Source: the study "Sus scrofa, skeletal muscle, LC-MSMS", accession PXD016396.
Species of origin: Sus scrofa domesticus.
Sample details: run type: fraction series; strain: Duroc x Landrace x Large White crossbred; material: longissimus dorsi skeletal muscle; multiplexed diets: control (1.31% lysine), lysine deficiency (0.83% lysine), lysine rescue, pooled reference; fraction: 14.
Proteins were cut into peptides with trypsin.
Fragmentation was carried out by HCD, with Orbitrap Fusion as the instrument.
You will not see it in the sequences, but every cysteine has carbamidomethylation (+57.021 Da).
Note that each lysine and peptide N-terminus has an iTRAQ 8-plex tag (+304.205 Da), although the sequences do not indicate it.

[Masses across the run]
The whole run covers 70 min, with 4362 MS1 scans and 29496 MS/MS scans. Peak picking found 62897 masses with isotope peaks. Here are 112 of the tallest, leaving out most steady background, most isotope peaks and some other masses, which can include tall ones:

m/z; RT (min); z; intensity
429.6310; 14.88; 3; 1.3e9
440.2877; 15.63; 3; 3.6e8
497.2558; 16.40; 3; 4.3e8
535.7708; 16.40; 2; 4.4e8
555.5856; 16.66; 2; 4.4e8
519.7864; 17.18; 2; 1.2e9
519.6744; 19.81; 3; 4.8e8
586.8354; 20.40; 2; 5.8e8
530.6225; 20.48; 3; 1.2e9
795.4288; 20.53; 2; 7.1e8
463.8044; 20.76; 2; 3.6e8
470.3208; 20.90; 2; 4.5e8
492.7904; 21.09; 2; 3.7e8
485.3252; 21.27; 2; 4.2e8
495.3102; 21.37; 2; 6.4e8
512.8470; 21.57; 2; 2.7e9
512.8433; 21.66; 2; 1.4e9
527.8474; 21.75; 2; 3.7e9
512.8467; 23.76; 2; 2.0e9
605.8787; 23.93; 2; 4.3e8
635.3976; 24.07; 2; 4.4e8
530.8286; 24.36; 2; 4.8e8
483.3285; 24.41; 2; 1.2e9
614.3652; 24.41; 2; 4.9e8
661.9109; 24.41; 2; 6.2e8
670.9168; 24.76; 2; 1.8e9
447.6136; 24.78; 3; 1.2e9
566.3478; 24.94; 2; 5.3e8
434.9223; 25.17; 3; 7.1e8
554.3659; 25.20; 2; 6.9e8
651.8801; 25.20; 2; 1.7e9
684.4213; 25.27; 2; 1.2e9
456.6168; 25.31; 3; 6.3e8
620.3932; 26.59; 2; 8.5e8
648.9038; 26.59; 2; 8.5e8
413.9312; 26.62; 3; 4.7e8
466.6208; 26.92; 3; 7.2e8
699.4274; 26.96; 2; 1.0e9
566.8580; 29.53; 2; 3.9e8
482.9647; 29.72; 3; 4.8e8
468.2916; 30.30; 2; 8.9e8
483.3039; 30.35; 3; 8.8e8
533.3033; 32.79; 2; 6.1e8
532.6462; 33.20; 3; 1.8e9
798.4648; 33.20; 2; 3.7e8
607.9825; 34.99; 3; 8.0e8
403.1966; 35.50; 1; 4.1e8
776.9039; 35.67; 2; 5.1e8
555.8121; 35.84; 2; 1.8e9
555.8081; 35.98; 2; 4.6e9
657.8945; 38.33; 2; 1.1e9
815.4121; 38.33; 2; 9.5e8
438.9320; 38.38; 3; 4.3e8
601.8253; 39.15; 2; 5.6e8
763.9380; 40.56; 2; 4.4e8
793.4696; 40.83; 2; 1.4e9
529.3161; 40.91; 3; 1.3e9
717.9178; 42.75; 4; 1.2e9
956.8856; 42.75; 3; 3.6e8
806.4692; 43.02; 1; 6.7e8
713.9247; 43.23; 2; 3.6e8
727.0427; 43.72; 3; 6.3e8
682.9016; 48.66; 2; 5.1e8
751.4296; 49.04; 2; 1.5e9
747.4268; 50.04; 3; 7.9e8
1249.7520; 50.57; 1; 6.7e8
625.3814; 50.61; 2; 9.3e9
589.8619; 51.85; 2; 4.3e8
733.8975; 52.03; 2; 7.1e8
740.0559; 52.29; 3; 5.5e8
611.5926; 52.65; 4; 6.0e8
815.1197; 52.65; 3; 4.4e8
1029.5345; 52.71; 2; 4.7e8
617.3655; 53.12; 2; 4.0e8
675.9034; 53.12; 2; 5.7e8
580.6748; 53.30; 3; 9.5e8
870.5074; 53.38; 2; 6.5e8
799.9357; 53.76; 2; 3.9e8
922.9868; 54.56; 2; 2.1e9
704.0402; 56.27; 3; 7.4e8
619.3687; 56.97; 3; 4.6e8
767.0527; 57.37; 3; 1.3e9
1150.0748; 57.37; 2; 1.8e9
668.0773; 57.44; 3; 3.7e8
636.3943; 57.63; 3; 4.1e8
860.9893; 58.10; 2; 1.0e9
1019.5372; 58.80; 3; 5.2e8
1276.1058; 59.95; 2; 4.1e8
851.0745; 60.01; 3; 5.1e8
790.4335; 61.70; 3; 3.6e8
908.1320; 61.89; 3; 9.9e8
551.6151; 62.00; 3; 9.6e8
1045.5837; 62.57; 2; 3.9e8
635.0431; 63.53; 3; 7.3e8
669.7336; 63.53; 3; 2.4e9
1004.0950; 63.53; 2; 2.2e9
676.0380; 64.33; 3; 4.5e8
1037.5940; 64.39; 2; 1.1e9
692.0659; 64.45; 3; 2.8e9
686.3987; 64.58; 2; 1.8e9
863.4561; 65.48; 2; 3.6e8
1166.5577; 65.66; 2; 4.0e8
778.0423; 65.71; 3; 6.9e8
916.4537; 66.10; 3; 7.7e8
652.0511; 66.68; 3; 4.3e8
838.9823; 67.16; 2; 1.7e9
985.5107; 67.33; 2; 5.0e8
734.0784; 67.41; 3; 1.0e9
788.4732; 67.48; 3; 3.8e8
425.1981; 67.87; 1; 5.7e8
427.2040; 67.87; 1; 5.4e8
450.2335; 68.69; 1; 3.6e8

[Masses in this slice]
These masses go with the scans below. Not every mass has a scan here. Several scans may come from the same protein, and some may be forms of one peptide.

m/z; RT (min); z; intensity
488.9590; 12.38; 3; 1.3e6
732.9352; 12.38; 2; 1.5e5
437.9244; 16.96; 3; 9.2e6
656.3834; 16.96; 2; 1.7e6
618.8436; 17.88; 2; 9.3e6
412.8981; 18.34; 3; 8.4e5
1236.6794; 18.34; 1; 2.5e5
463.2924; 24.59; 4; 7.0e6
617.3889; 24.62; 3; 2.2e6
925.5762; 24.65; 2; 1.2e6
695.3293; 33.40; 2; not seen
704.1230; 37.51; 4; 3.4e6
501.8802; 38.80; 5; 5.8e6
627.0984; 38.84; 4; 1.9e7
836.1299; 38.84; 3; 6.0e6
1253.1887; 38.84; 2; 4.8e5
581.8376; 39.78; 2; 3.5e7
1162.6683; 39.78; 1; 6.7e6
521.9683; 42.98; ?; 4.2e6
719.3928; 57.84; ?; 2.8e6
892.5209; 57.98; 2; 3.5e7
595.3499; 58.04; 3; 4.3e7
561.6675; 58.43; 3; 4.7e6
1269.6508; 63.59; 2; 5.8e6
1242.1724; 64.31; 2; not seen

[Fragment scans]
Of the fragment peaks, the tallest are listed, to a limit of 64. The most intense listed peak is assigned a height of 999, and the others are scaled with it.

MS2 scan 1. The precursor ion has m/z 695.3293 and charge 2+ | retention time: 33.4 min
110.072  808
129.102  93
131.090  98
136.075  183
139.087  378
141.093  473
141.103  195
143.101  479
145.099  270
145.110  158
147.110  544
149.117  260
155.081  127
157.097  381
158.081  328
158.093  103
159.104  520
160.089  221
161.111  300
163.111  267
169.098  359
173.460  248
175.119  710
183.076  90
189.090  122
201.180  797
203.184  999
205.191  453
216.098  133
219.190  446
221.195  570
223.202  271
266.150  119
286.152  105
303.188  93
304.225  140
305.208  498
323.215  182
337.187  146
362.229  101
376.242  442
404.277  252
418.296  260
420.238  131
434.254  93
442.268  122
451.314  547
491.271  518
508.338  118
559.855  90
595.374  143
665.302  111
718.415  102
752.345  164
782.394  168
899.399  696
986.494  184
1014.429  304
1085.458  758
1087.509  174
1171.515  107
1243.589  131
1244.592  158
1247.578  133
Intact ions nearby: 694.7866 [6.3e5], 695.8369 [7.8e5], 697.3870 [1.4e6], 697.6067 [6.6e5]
Sequences that fit:
* ADFSGMSSQR: probable
Explained peaks: 158.093 is y1-NH3; 175.119 is y1; 286.152 is y2-NH3; 376.242 is b1; 491.271 is b2; 665.302 is y6; 752.345 is y7; 782.394 is b5; 899.399 is y8; 1014.429 is y9; 1087.509 is b8

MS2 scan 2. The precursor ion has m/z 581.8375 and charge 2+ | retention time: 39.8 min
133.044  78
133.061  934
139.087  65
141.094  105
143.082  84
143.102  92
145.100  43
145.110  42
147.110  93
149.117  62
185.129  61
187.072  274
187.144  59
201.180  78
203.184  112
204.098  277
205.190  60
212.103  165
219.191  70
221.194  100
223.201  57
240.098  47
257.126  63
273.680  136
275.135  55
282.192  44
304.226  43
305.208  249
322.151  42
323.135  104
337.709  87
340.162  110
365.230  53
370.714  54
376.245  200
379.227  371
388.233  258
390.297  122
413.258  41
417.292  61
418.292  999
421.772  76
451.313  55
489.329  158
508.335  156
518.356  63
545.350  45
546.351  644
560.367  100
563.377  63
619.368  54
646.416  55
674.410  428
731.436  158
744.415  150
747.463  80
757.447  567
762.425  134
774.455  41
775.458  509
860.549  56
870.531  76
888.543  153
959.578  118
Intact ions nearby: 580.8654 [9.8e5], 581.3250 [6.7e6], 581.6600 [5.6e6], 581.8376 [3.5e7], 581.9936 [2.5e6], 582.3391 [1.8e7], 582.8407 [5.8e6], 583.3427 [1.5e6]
Sequences that fit:
* IQQTIAAN: secure
Explained peaks: 133.061 is y1; 143.082 is AA internal; 185.129 is IA internal; 187.072 is y2-NH3; 204.098 is y2; 257.126 is y3-H2O; 275.135 is y3; 390.297 is a1; 418.292 is b1; 518.356 is a2; 546.351 is b2; 646.416 is a3; 674.410 is b3; 747.463 is a4; 757.447 is b4-H2O; 775.458 is b4; 860.549 is a5; 870.531 is b5-H2O; 888.543 is b5; 959.578 is b6

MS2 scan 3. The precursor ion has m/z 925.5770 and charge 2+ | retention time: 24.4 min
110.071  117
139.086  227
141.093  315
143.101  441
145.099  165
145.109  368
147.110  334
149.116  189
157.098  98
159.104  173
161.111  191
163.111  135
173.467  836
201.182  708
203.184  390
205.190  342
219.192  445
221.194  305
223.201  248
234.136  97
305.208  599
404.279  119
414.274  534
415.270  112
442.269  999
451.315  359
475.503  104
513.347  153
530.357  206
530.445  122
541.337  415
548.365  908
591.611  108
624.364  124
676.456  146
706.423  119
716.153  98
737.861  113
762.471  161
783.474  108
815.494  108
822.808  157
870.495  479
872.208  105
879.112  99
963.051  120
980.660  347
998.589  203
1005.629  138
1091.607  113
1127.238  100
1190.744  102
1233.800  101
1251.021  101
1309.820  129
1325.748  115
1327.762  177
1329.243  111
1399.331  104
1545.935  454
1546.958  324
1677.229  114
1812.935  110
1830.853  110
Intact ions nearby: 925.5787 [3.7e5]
Sequences that fit:
* HVTLDKPK: probable
Explained peaks: 110.071 is immonium H; 305.208 is intact tag; 414.274 is a1; 442.269 is b1; 451.315 is y1; 513.347 is a2; 530.357 is y2-H2O; 541.337 is b2; 548.365 is y2; 870.495 is b5; 980.660 is y3; 1309.820 is y6

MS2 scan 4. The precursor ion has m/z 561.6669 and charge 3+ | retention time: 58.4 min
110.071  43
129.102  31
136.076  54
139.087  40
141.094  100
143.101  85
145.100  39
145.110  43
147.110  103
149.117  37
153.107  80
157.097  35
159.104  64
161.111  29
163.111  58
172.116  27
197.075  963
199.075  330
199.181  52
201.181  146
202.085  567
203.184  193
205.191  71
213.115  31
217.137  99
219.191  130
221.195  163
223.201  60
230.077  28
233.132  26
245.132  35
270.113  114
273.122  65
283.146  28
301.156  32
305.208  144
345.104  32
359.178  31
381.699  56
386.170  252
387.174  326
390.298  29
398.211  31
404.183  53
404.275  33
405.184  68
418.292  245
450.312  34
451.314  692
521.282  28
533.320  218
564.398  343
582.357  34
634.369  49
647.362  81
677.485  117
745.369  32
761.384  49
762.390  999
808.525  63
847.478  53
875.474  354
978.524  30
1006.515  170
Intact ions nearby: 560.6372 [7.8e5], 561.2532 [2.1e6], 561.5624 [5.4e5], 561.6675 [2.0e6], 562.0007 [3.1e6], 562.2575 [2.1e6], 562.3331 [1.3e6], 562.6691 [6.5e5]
Sequences that fit:
* LDNDIMLIK: secure
Explained peaks: 345.104 is DND internal; 390.298 is a1; 418.292 is b1; 451.314 is y1; 533.320 is b2; 564.398 is y2; 647.362 is b3; 677.485 is y3; 745.369 is b4-NH3; 762.390 is b4; 808.525 is y4; 847.478 is a5; 875.474 is b5; 978.524 is a6; 1006.515 is b6

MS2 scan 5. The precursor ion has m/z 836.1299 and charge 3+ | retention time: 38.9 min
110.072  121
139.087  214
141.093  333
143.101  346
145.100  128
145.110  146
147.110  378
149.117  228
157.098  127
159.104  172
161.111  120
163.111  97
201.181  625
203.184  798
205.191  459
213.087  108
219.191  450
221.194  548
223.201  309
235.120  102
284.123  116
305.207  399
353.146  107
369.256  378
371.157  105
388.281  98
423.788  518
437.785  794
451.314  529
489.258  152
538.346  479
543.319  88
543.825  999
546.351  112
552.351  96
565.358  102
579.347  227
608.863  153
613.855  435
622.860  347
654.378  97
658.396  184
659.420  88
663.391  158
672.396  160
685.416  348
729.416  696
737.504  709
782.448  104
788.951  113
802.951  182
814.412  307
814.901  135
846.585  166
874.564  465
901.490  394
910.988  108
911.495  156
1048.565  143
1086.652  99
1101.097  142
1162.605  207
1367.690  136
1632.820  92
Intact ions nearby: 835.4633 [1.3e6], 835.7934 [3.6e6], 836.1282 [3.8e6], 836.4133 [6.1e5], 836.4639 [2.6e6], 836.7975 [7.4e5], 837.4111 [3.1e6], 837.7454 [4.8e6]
Sequences that fit:
* KHPDASVNFSEFSK with an M+1 precursor: probable
Explained peaks: 110.072 is immonium H; 213.087 is PD internal; 235.120 is HP internal; 284.123 is PDA internal; 369.256 is b1++; 371.157 is PDAS internal; 437.785 is b2++; 451.314 is y1; 538.346 is y2; 543.825 is b4++; 579.347 is b5++; 613.855 is b6-H2O++; 622.860 is b6++; 663.391 is b7-H2O++; 672.396 is b7++; 685.416 is y3; 729.416 is b8++; 737.504 is b1; 802.951 is b9++; 846.585 is a2; 874.564 is b2; 901.490 is y5; 910.988 is b11++; 911.495 is b11++ isotope; 1048.565 is y6; 1086.652 is b4; 1162.605 is y7

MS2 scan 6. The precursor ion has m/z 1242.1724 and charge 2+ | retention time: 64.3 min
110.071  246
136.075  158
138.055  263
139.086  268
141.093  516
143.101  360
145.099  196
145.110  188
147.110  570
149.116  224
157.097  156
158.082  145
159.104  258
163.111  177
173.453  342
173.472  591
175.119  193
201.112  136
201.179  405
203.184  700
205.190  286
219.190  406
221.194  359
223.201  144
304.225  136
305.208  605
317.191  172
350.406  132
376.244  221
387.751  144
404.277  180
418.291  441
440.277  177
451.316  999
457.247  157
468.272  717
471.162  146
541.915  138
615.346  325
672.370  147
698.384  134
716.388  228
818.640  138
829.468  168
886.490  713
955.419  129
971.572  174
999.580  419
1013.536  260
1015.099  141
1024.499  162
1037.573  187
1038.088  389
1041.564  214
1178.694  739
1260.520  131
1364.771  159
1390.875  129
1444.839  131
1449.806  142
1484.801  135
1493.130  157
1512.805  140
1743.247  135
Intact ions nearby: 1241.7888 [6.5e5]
Sequences that fit:
* YFTLGLPTGSTPLGCYK: probable
Explained peaks: 136.075 is immonium Y; 440.277 is a1; 451.316 is y1; 468.272 is b1; 615.346 is b2; 698.384 is b3-H2O; 716.388 is b3; 829.468 is b4; 886.490 is b5; 999.580 is b6; 1041.564 is y6

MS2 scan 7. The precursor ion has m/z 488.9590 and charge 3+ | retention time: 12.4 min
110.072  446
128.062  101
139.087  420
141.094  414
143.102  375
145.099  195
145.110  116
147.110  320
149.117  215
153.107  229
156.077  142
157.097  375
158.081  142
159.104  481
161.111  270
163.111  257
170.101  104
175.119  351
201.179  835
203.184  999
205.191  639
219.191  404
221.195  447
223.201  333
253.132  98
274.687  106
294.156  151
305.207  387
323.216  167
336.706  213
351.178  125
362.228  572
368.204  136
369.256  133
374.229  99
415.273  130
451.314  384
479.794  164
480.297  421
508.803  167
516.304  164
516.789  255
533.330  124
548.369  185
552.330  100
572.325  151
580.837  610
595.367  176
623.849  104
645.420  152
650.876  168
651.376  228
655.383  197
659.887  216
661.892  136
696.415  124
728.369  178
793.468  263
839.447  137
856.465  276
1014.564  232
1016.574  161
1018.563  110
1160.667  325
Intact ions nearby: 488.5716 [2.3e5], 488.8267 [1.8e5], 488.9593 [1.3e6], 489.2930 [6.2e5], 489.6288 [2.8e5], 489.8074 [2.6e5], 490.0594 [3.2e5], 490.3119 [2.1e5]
Sequences that fit:
* GPGRPTGSK: probable
Explained peaks: 336.706 is b4++; 362.228 is b1; 451.314 is y1; 516.304 is b3; 552.330 is y8++; 595.367 is y3; 655.383 is b4-NH3; 696.415 is y4; 793.468 is y5; 1014.564 is b8

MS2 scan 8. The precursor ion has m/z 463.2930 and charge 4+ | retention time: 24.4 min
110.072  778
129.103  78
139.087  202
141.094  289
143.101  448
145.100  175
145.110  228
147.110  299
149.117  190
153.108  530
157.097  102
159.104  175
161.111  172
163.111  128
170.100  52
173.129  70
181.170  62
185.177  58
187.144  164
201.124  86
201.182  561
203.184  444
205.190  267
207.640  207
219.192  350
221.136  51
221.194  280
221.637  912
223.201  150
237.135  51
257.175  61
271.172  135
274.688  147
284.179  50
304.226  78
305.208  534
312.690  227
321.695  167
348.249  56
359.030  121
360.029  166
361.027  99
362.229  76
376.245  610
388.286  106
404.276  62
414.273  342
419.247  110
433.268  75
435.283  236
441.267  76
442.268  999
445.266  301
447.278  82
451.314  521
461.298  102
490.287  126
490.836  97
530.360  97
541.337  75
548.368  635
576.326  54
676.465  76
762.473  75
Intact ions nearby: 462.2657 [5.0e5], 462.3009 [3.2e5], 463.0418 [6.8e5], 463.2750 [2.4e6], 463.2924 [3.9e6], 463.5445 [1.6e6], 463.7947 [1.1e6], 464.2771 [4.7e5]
Same neutral mass as scan 3, at another charge and at about the same time. Shared peaks include scan 3's b1, b2, y1 and y2.
Sequences that fit:
* HVTLDKPK: secure
Explained peaks: 110.072 is immonium H; 221.637 is b1++; 271.172 is b2++; 274.688 is y2++; 305.208 is intact tag; 312.690 is b3-H2O++; 321.695 is b3++; 414.273 is a1; 442.268 is b1; 451.314 is y1; 490.836 is y3++; 530.360 is y2-H2O; 541.337 is b2; 548.368 is y2

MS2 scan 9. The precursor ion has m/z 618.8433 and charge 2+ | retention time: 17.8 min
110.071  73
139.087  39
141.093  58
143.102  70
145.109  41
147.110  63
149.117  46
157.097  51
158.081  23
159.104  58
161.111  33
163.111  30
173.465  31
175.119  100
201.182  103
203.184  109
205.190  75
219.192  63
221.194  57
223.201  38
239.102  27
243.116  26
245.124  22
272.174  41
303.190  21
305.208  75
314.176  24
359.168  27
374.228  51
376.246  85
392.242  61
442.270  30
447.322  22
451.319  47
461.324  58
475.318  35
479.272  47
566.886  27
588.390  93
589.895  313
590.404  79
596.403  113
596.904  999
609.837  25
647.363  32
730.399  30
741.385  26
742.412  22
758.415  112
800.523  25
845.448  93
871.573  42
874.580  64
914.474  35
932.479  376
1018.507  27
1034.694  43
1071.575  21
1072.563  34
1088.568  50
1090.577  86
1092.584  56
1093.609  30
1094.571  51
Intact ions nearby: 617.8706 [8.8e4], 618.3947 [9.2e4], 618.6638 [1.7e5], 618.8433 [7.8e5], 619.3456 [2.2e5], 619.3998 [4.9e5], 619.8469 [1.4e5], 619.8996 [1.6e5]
Sequences that fit:
* SSPATLNSR: uncertain
Explained peaks: 175.119 is y1; 245.124 is y2-NH3; 359.168 is y3-NH3; 392.242 is b1; 479.272 is b2; 609.837 is parent-H2O++; 647.363 is b4; 730.399 is b5-H2O; 741.385 is y7-NH3; 758.415 is y7; 845.448 is y8

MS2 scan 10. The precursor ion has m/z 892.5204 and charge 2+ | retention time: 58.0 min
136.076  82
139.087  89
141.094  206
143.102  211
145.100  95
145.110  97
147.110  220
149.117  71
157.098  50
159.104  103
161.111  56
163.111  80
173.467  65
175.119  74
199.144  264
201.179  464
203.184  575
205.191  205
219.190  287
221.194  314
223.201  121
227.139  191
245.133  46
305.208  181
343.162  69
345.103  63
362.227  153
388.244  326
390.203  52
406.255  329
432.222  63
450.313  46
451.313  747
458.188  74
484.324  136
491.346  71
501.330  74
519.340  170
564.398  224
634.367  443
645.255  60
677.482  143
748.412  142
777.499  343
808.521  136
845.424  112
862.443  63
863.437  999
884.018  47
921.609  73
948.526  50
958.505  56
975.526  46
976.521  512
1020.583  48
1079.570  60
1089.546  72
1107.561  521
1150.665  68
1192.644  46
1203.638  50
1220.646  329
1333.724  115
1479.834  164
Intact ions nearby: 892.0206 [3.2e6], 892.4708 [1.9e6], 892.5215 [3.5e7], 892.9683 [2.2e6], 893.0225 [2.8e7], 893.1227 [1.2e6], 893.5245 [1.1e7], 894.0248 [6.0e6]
Against scan 4, this peptide measures about 101.05 Da heavier. Recurring here: scan 4's y1, y2, y3 and y4. Shifted by that mass: that scan's b1 to 519.340 (b2 here), b2 to 634.367 (b3 here), b3 to 748.412 (b4 here), b4 to 863.437 (b5 here), b5 to 976.521 (b6 here).
Sequences that fit:
* TLDNDIMLIK: secure
Explained peaks: 245.133 is IM internal; 345.103 is DND internal; 406.255 is b1; 451.313 is y1; 458.188 is LDND internal; 491.346 is a2; 501.330 is b2-H2O; 519.340 is b2; 564.398 is y2; 634.367 is b3; 677.482 is y3; 748.412 is b4; 808.521 is y4; 845.424 is b5-H2O; 863.437 is b5; 884.018 is parent-NH3++; 921.609 is y5; 948.526 is a6; 958.505 is b6-H2O; 976.521 is b6; 1079.570 is a7; 1089.546 is b7-H2O; 1107.561 is b7; 1150.665 is y7; 1192.644 is a8; 1220.646 is b8; 1333.724 is b9

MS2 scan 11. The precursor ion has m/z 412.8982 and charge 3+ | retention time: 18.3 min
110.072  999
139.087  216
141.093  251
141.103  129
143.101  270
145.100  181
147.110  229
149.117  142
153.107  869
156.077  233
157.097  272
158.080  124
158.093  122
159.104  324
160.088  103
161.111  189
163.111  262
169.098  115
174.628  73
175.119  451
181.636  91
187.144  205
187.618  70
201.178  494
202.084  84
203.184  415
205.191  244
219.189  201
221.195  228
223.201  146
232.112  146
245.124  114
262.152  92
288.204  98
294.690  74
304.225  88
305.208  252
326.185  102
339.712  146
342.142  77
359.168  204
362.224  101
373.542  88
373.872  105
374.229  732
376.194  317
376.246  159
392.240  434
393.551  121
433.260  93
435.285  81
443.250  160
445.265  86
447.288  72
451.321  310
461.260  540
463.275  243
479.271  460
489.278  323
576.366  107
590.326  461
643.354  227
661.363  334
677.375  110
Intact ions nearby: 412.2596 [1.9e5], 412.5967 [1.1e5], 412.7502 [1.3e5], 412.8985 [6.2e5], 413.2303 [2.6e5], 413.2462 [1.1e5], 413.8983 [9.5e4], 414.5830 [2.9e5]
Sequences that fit:
* SSPATLNSR: secure
Explained peaks: 158.093 is y1-NH3; 175.119 is y1; 245.124 is y2-NH3; 262.152 is y2; 359.168 is y3-NH3; 376.194 is y3; 489.278 is y4; 590.326 is y5; 643.354 is y6-H2O; 661.363 is y6

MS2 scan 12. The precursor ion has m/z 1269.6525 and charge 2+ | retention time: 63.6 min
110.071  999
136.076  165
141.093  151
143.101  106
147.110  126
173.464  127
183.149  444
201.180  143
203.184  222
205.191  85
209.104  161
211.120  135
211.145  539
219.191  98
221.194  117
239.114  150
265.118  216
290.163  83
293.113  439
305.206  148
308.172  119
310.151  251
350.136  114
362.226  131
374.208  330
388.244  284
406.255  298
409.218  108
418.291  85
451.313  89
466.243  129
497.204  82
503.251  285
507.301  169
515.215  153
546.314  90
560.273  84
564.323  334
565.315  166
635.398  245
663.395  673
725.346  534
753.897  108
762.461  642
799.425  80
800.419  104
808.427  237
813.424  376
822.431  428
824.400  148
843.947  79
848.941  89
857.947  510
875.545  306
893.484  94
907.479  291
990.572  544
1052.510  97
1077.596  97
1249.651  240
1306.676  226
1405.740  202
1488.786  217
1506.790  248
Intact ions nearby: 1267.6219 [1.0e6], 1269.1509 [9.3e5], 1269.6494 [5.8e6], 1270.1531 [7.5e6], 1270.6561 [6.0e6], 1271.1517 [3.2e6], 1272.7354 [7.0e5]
Sequences that fit:
* TTGVVLDSGDGVTHAVPIYEGF: secure
Explained peaks: 110.071 is immonium H; 136.076 is immonium Y; 183.149 is PI-CO internal; 209.104 is HA internal; 211.145 is PI internal; 239.114 is TH internal; 265.118 is YE-CO internal; 293.113 is YE internal; 308.172 is HAV internal; 310.151 is THA internal; 374.208 is PIY internal; 406.255 is b1; 409.218 is VTHA internal; 497.204 is y4-H2O; 503.251 is PIYE internal; 507.301 is b2; 515.215 is y4; 546.314 is b3-H2O; 560.273 is PIYEG internal; 564.323 is b3; 635.398 is a4; 663.395 is b4; 725.346 is y6; 762.461 is b5; 813.424 is b14-H2O++; 822.431 is b14++; 848.941 is b15-H2O++; 857.947 is b15++; 875.545 is b6; 907.479 is b16++; 990.572 is b7; 1077.596 is b8; 1249.651 is b10; 1306.676 is b11; 1405.740 is b12; 1488.786 is b13-H2O; 1506.790 is b13

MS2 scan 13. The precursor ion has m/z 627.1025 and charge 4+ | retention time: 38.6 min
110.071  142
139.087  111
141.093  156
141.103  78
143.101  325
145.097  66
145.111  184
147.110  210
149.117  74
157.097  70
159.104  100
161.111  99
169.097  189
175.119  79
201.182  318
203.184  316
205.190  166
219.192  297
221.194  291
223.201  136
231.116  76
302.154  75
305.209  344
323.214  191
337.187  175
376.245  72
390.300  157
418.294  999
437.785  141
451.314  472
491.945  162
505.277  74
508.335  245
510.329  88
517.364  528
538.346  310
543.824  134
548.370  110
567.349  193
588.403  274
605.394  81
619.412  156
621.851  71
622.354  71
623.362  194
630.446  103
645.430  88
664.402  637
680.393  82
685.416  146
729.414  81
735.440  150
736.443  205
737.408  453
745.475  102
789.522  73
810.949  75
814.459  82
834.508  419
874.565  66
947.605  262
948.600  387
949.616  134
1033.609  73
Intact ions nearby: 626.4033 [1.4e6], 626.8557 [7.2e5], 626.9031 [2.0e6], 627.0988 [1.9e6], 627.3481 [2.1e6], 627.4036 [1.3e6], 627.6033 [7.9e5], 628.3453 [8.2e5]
Sequences that fit:
* KHPDSSVNFAEFSK: secure
Explained peaks: 110.071 is immonium H; 305.209 is intact tag; 437.785 is b2++; 451.314 is y1; 491.945 is b8+++; 538.346 is y2; 543.824 is b4++; 621.851 is b6-H2O++; 622.354 is b6-NH3++; 680.393 is b7++; 685.416 is y3; 737.408 is b8++; 810.949 is b9++; 814.459 is y4; 874.565 is b2

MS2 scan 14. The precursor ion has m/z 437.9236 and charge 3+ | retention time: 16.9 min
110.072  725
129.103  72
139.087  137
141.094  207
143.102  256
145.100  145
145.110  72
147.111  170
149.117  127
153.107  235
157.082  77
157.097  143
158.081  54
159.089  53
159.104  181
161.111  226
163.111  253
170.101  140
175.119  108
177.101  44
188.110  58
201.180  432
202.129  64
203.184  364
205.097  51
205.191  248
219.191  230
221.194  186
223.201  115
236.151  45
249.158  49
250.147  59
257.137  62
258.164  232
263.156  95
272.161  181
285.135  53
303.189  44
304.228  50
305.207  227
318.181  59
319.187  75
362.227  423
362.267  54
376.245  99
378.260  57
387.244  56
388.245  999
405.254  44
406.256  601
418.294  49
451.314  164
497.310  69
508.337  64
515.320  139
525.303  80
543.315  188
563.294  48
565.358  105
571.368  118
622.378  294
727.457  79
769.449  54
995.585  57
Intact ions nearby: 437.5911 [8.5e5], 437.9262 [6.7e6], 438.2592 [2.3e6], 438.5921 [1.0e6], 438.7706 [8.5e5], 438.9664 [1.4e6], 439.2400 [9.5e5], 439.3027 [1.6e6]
Sequences that fit:
* THFGGGK: probable
Explained peaks: 110.072 is immonium H; 263.156 is b2-H2O++; 272.161 is b2++; 378.260 is a1; 406.256 is b1; 451.314 is y1; 508.337 is y2; 515.320 is a2; 525.303 is b2-H2O; 543.315 is b2; 565.358 is y3; 622.378 is y4; 769.449 is y5

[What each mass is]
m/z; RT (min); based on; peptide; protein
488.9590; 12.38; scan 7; GPGRPTGSK; HMGB2
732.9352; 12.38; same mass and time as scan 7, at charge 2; GPGRPTGSK; HMGB2
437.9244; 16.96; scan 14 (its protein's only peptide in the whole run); THFGGGK; 40S ribosomal protein S24 (A0A8D1JI61) (rests on one peptide)
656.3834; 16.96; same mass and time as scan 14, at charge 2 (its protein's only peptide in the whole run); THFGGGK; 40S ribosomal protein S24 (A0A8D1JI61) (rests on one peptide)
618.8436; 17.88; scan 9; SSPATLNSR (uncertain); Trypsin (P00761), if the peptide is right
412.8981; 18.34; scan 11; SSPATLNSR; Trypsin (P00761)
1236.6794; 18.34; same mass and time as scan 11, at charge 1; SSPATLNSR; Trypsin (P00761)
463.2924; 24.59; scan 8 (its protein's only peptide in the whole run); HVTLDKPK; B2M (rests on one peptide)
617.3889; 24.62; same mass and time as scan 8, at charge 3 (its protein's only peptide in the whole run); HVTLDKPK; B2M (rests on one peptide)
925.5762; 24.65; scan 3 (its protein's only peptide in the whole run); HVTLDKPK; B2M (rests on one peptide)
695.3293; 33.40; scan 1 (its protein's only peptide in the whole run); ADFSGMSSQR; SERPINB6 (rests on one peptide)
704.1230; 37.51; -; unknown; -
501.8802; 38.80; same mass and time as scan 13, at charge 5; KHPDSSVNFAEFSK; HMGB2
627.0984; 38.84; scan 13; KHPDSSVNFAEFSK; HMGB2
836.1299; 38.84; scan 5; KHPDASVNFSEFSK with an M+1 precursor; -
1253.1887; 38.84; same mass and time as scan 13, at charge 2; KHPDSSVNFAEFSK; HMGB2
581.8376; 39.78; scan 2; IQQTIAAN; Trypsin (P00761)
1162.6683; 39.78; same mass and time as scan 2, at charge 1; IQQTIAAN; Trypsin (P00761)
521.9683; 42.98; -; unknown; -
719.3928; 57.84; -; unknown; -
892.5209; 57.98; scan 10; TLDNDIMLIK; Trypsin (P00761)
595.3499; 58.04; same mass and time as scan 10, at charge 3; TLDNDIMLIK; Trypsin (P00761)
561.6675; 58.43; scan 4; LDNDIMLIK; Trypsin (P00761)
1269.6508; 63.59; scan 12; TTGVVLDSGDGVTHAVPIYEGF; ACTR1A
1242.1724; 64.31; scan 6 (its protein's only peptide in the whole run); YFTLGLPTGSTPLGCYK; YIPF7 (rests on one peptide)

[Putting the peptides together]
- Scans 2, 4, 10 and 11: 4 peptides of Trypsin (P00761). These scans cover residues 88-97, 99-107 and 224-231 of its 231 residues. Scan 9 may belong here too.
- Scans 7 and 13: 2 peptides of High mobility group protein B2 (HMGB2, P17741). These scans cover residues 30-43 and 174-182 of its 210 residues.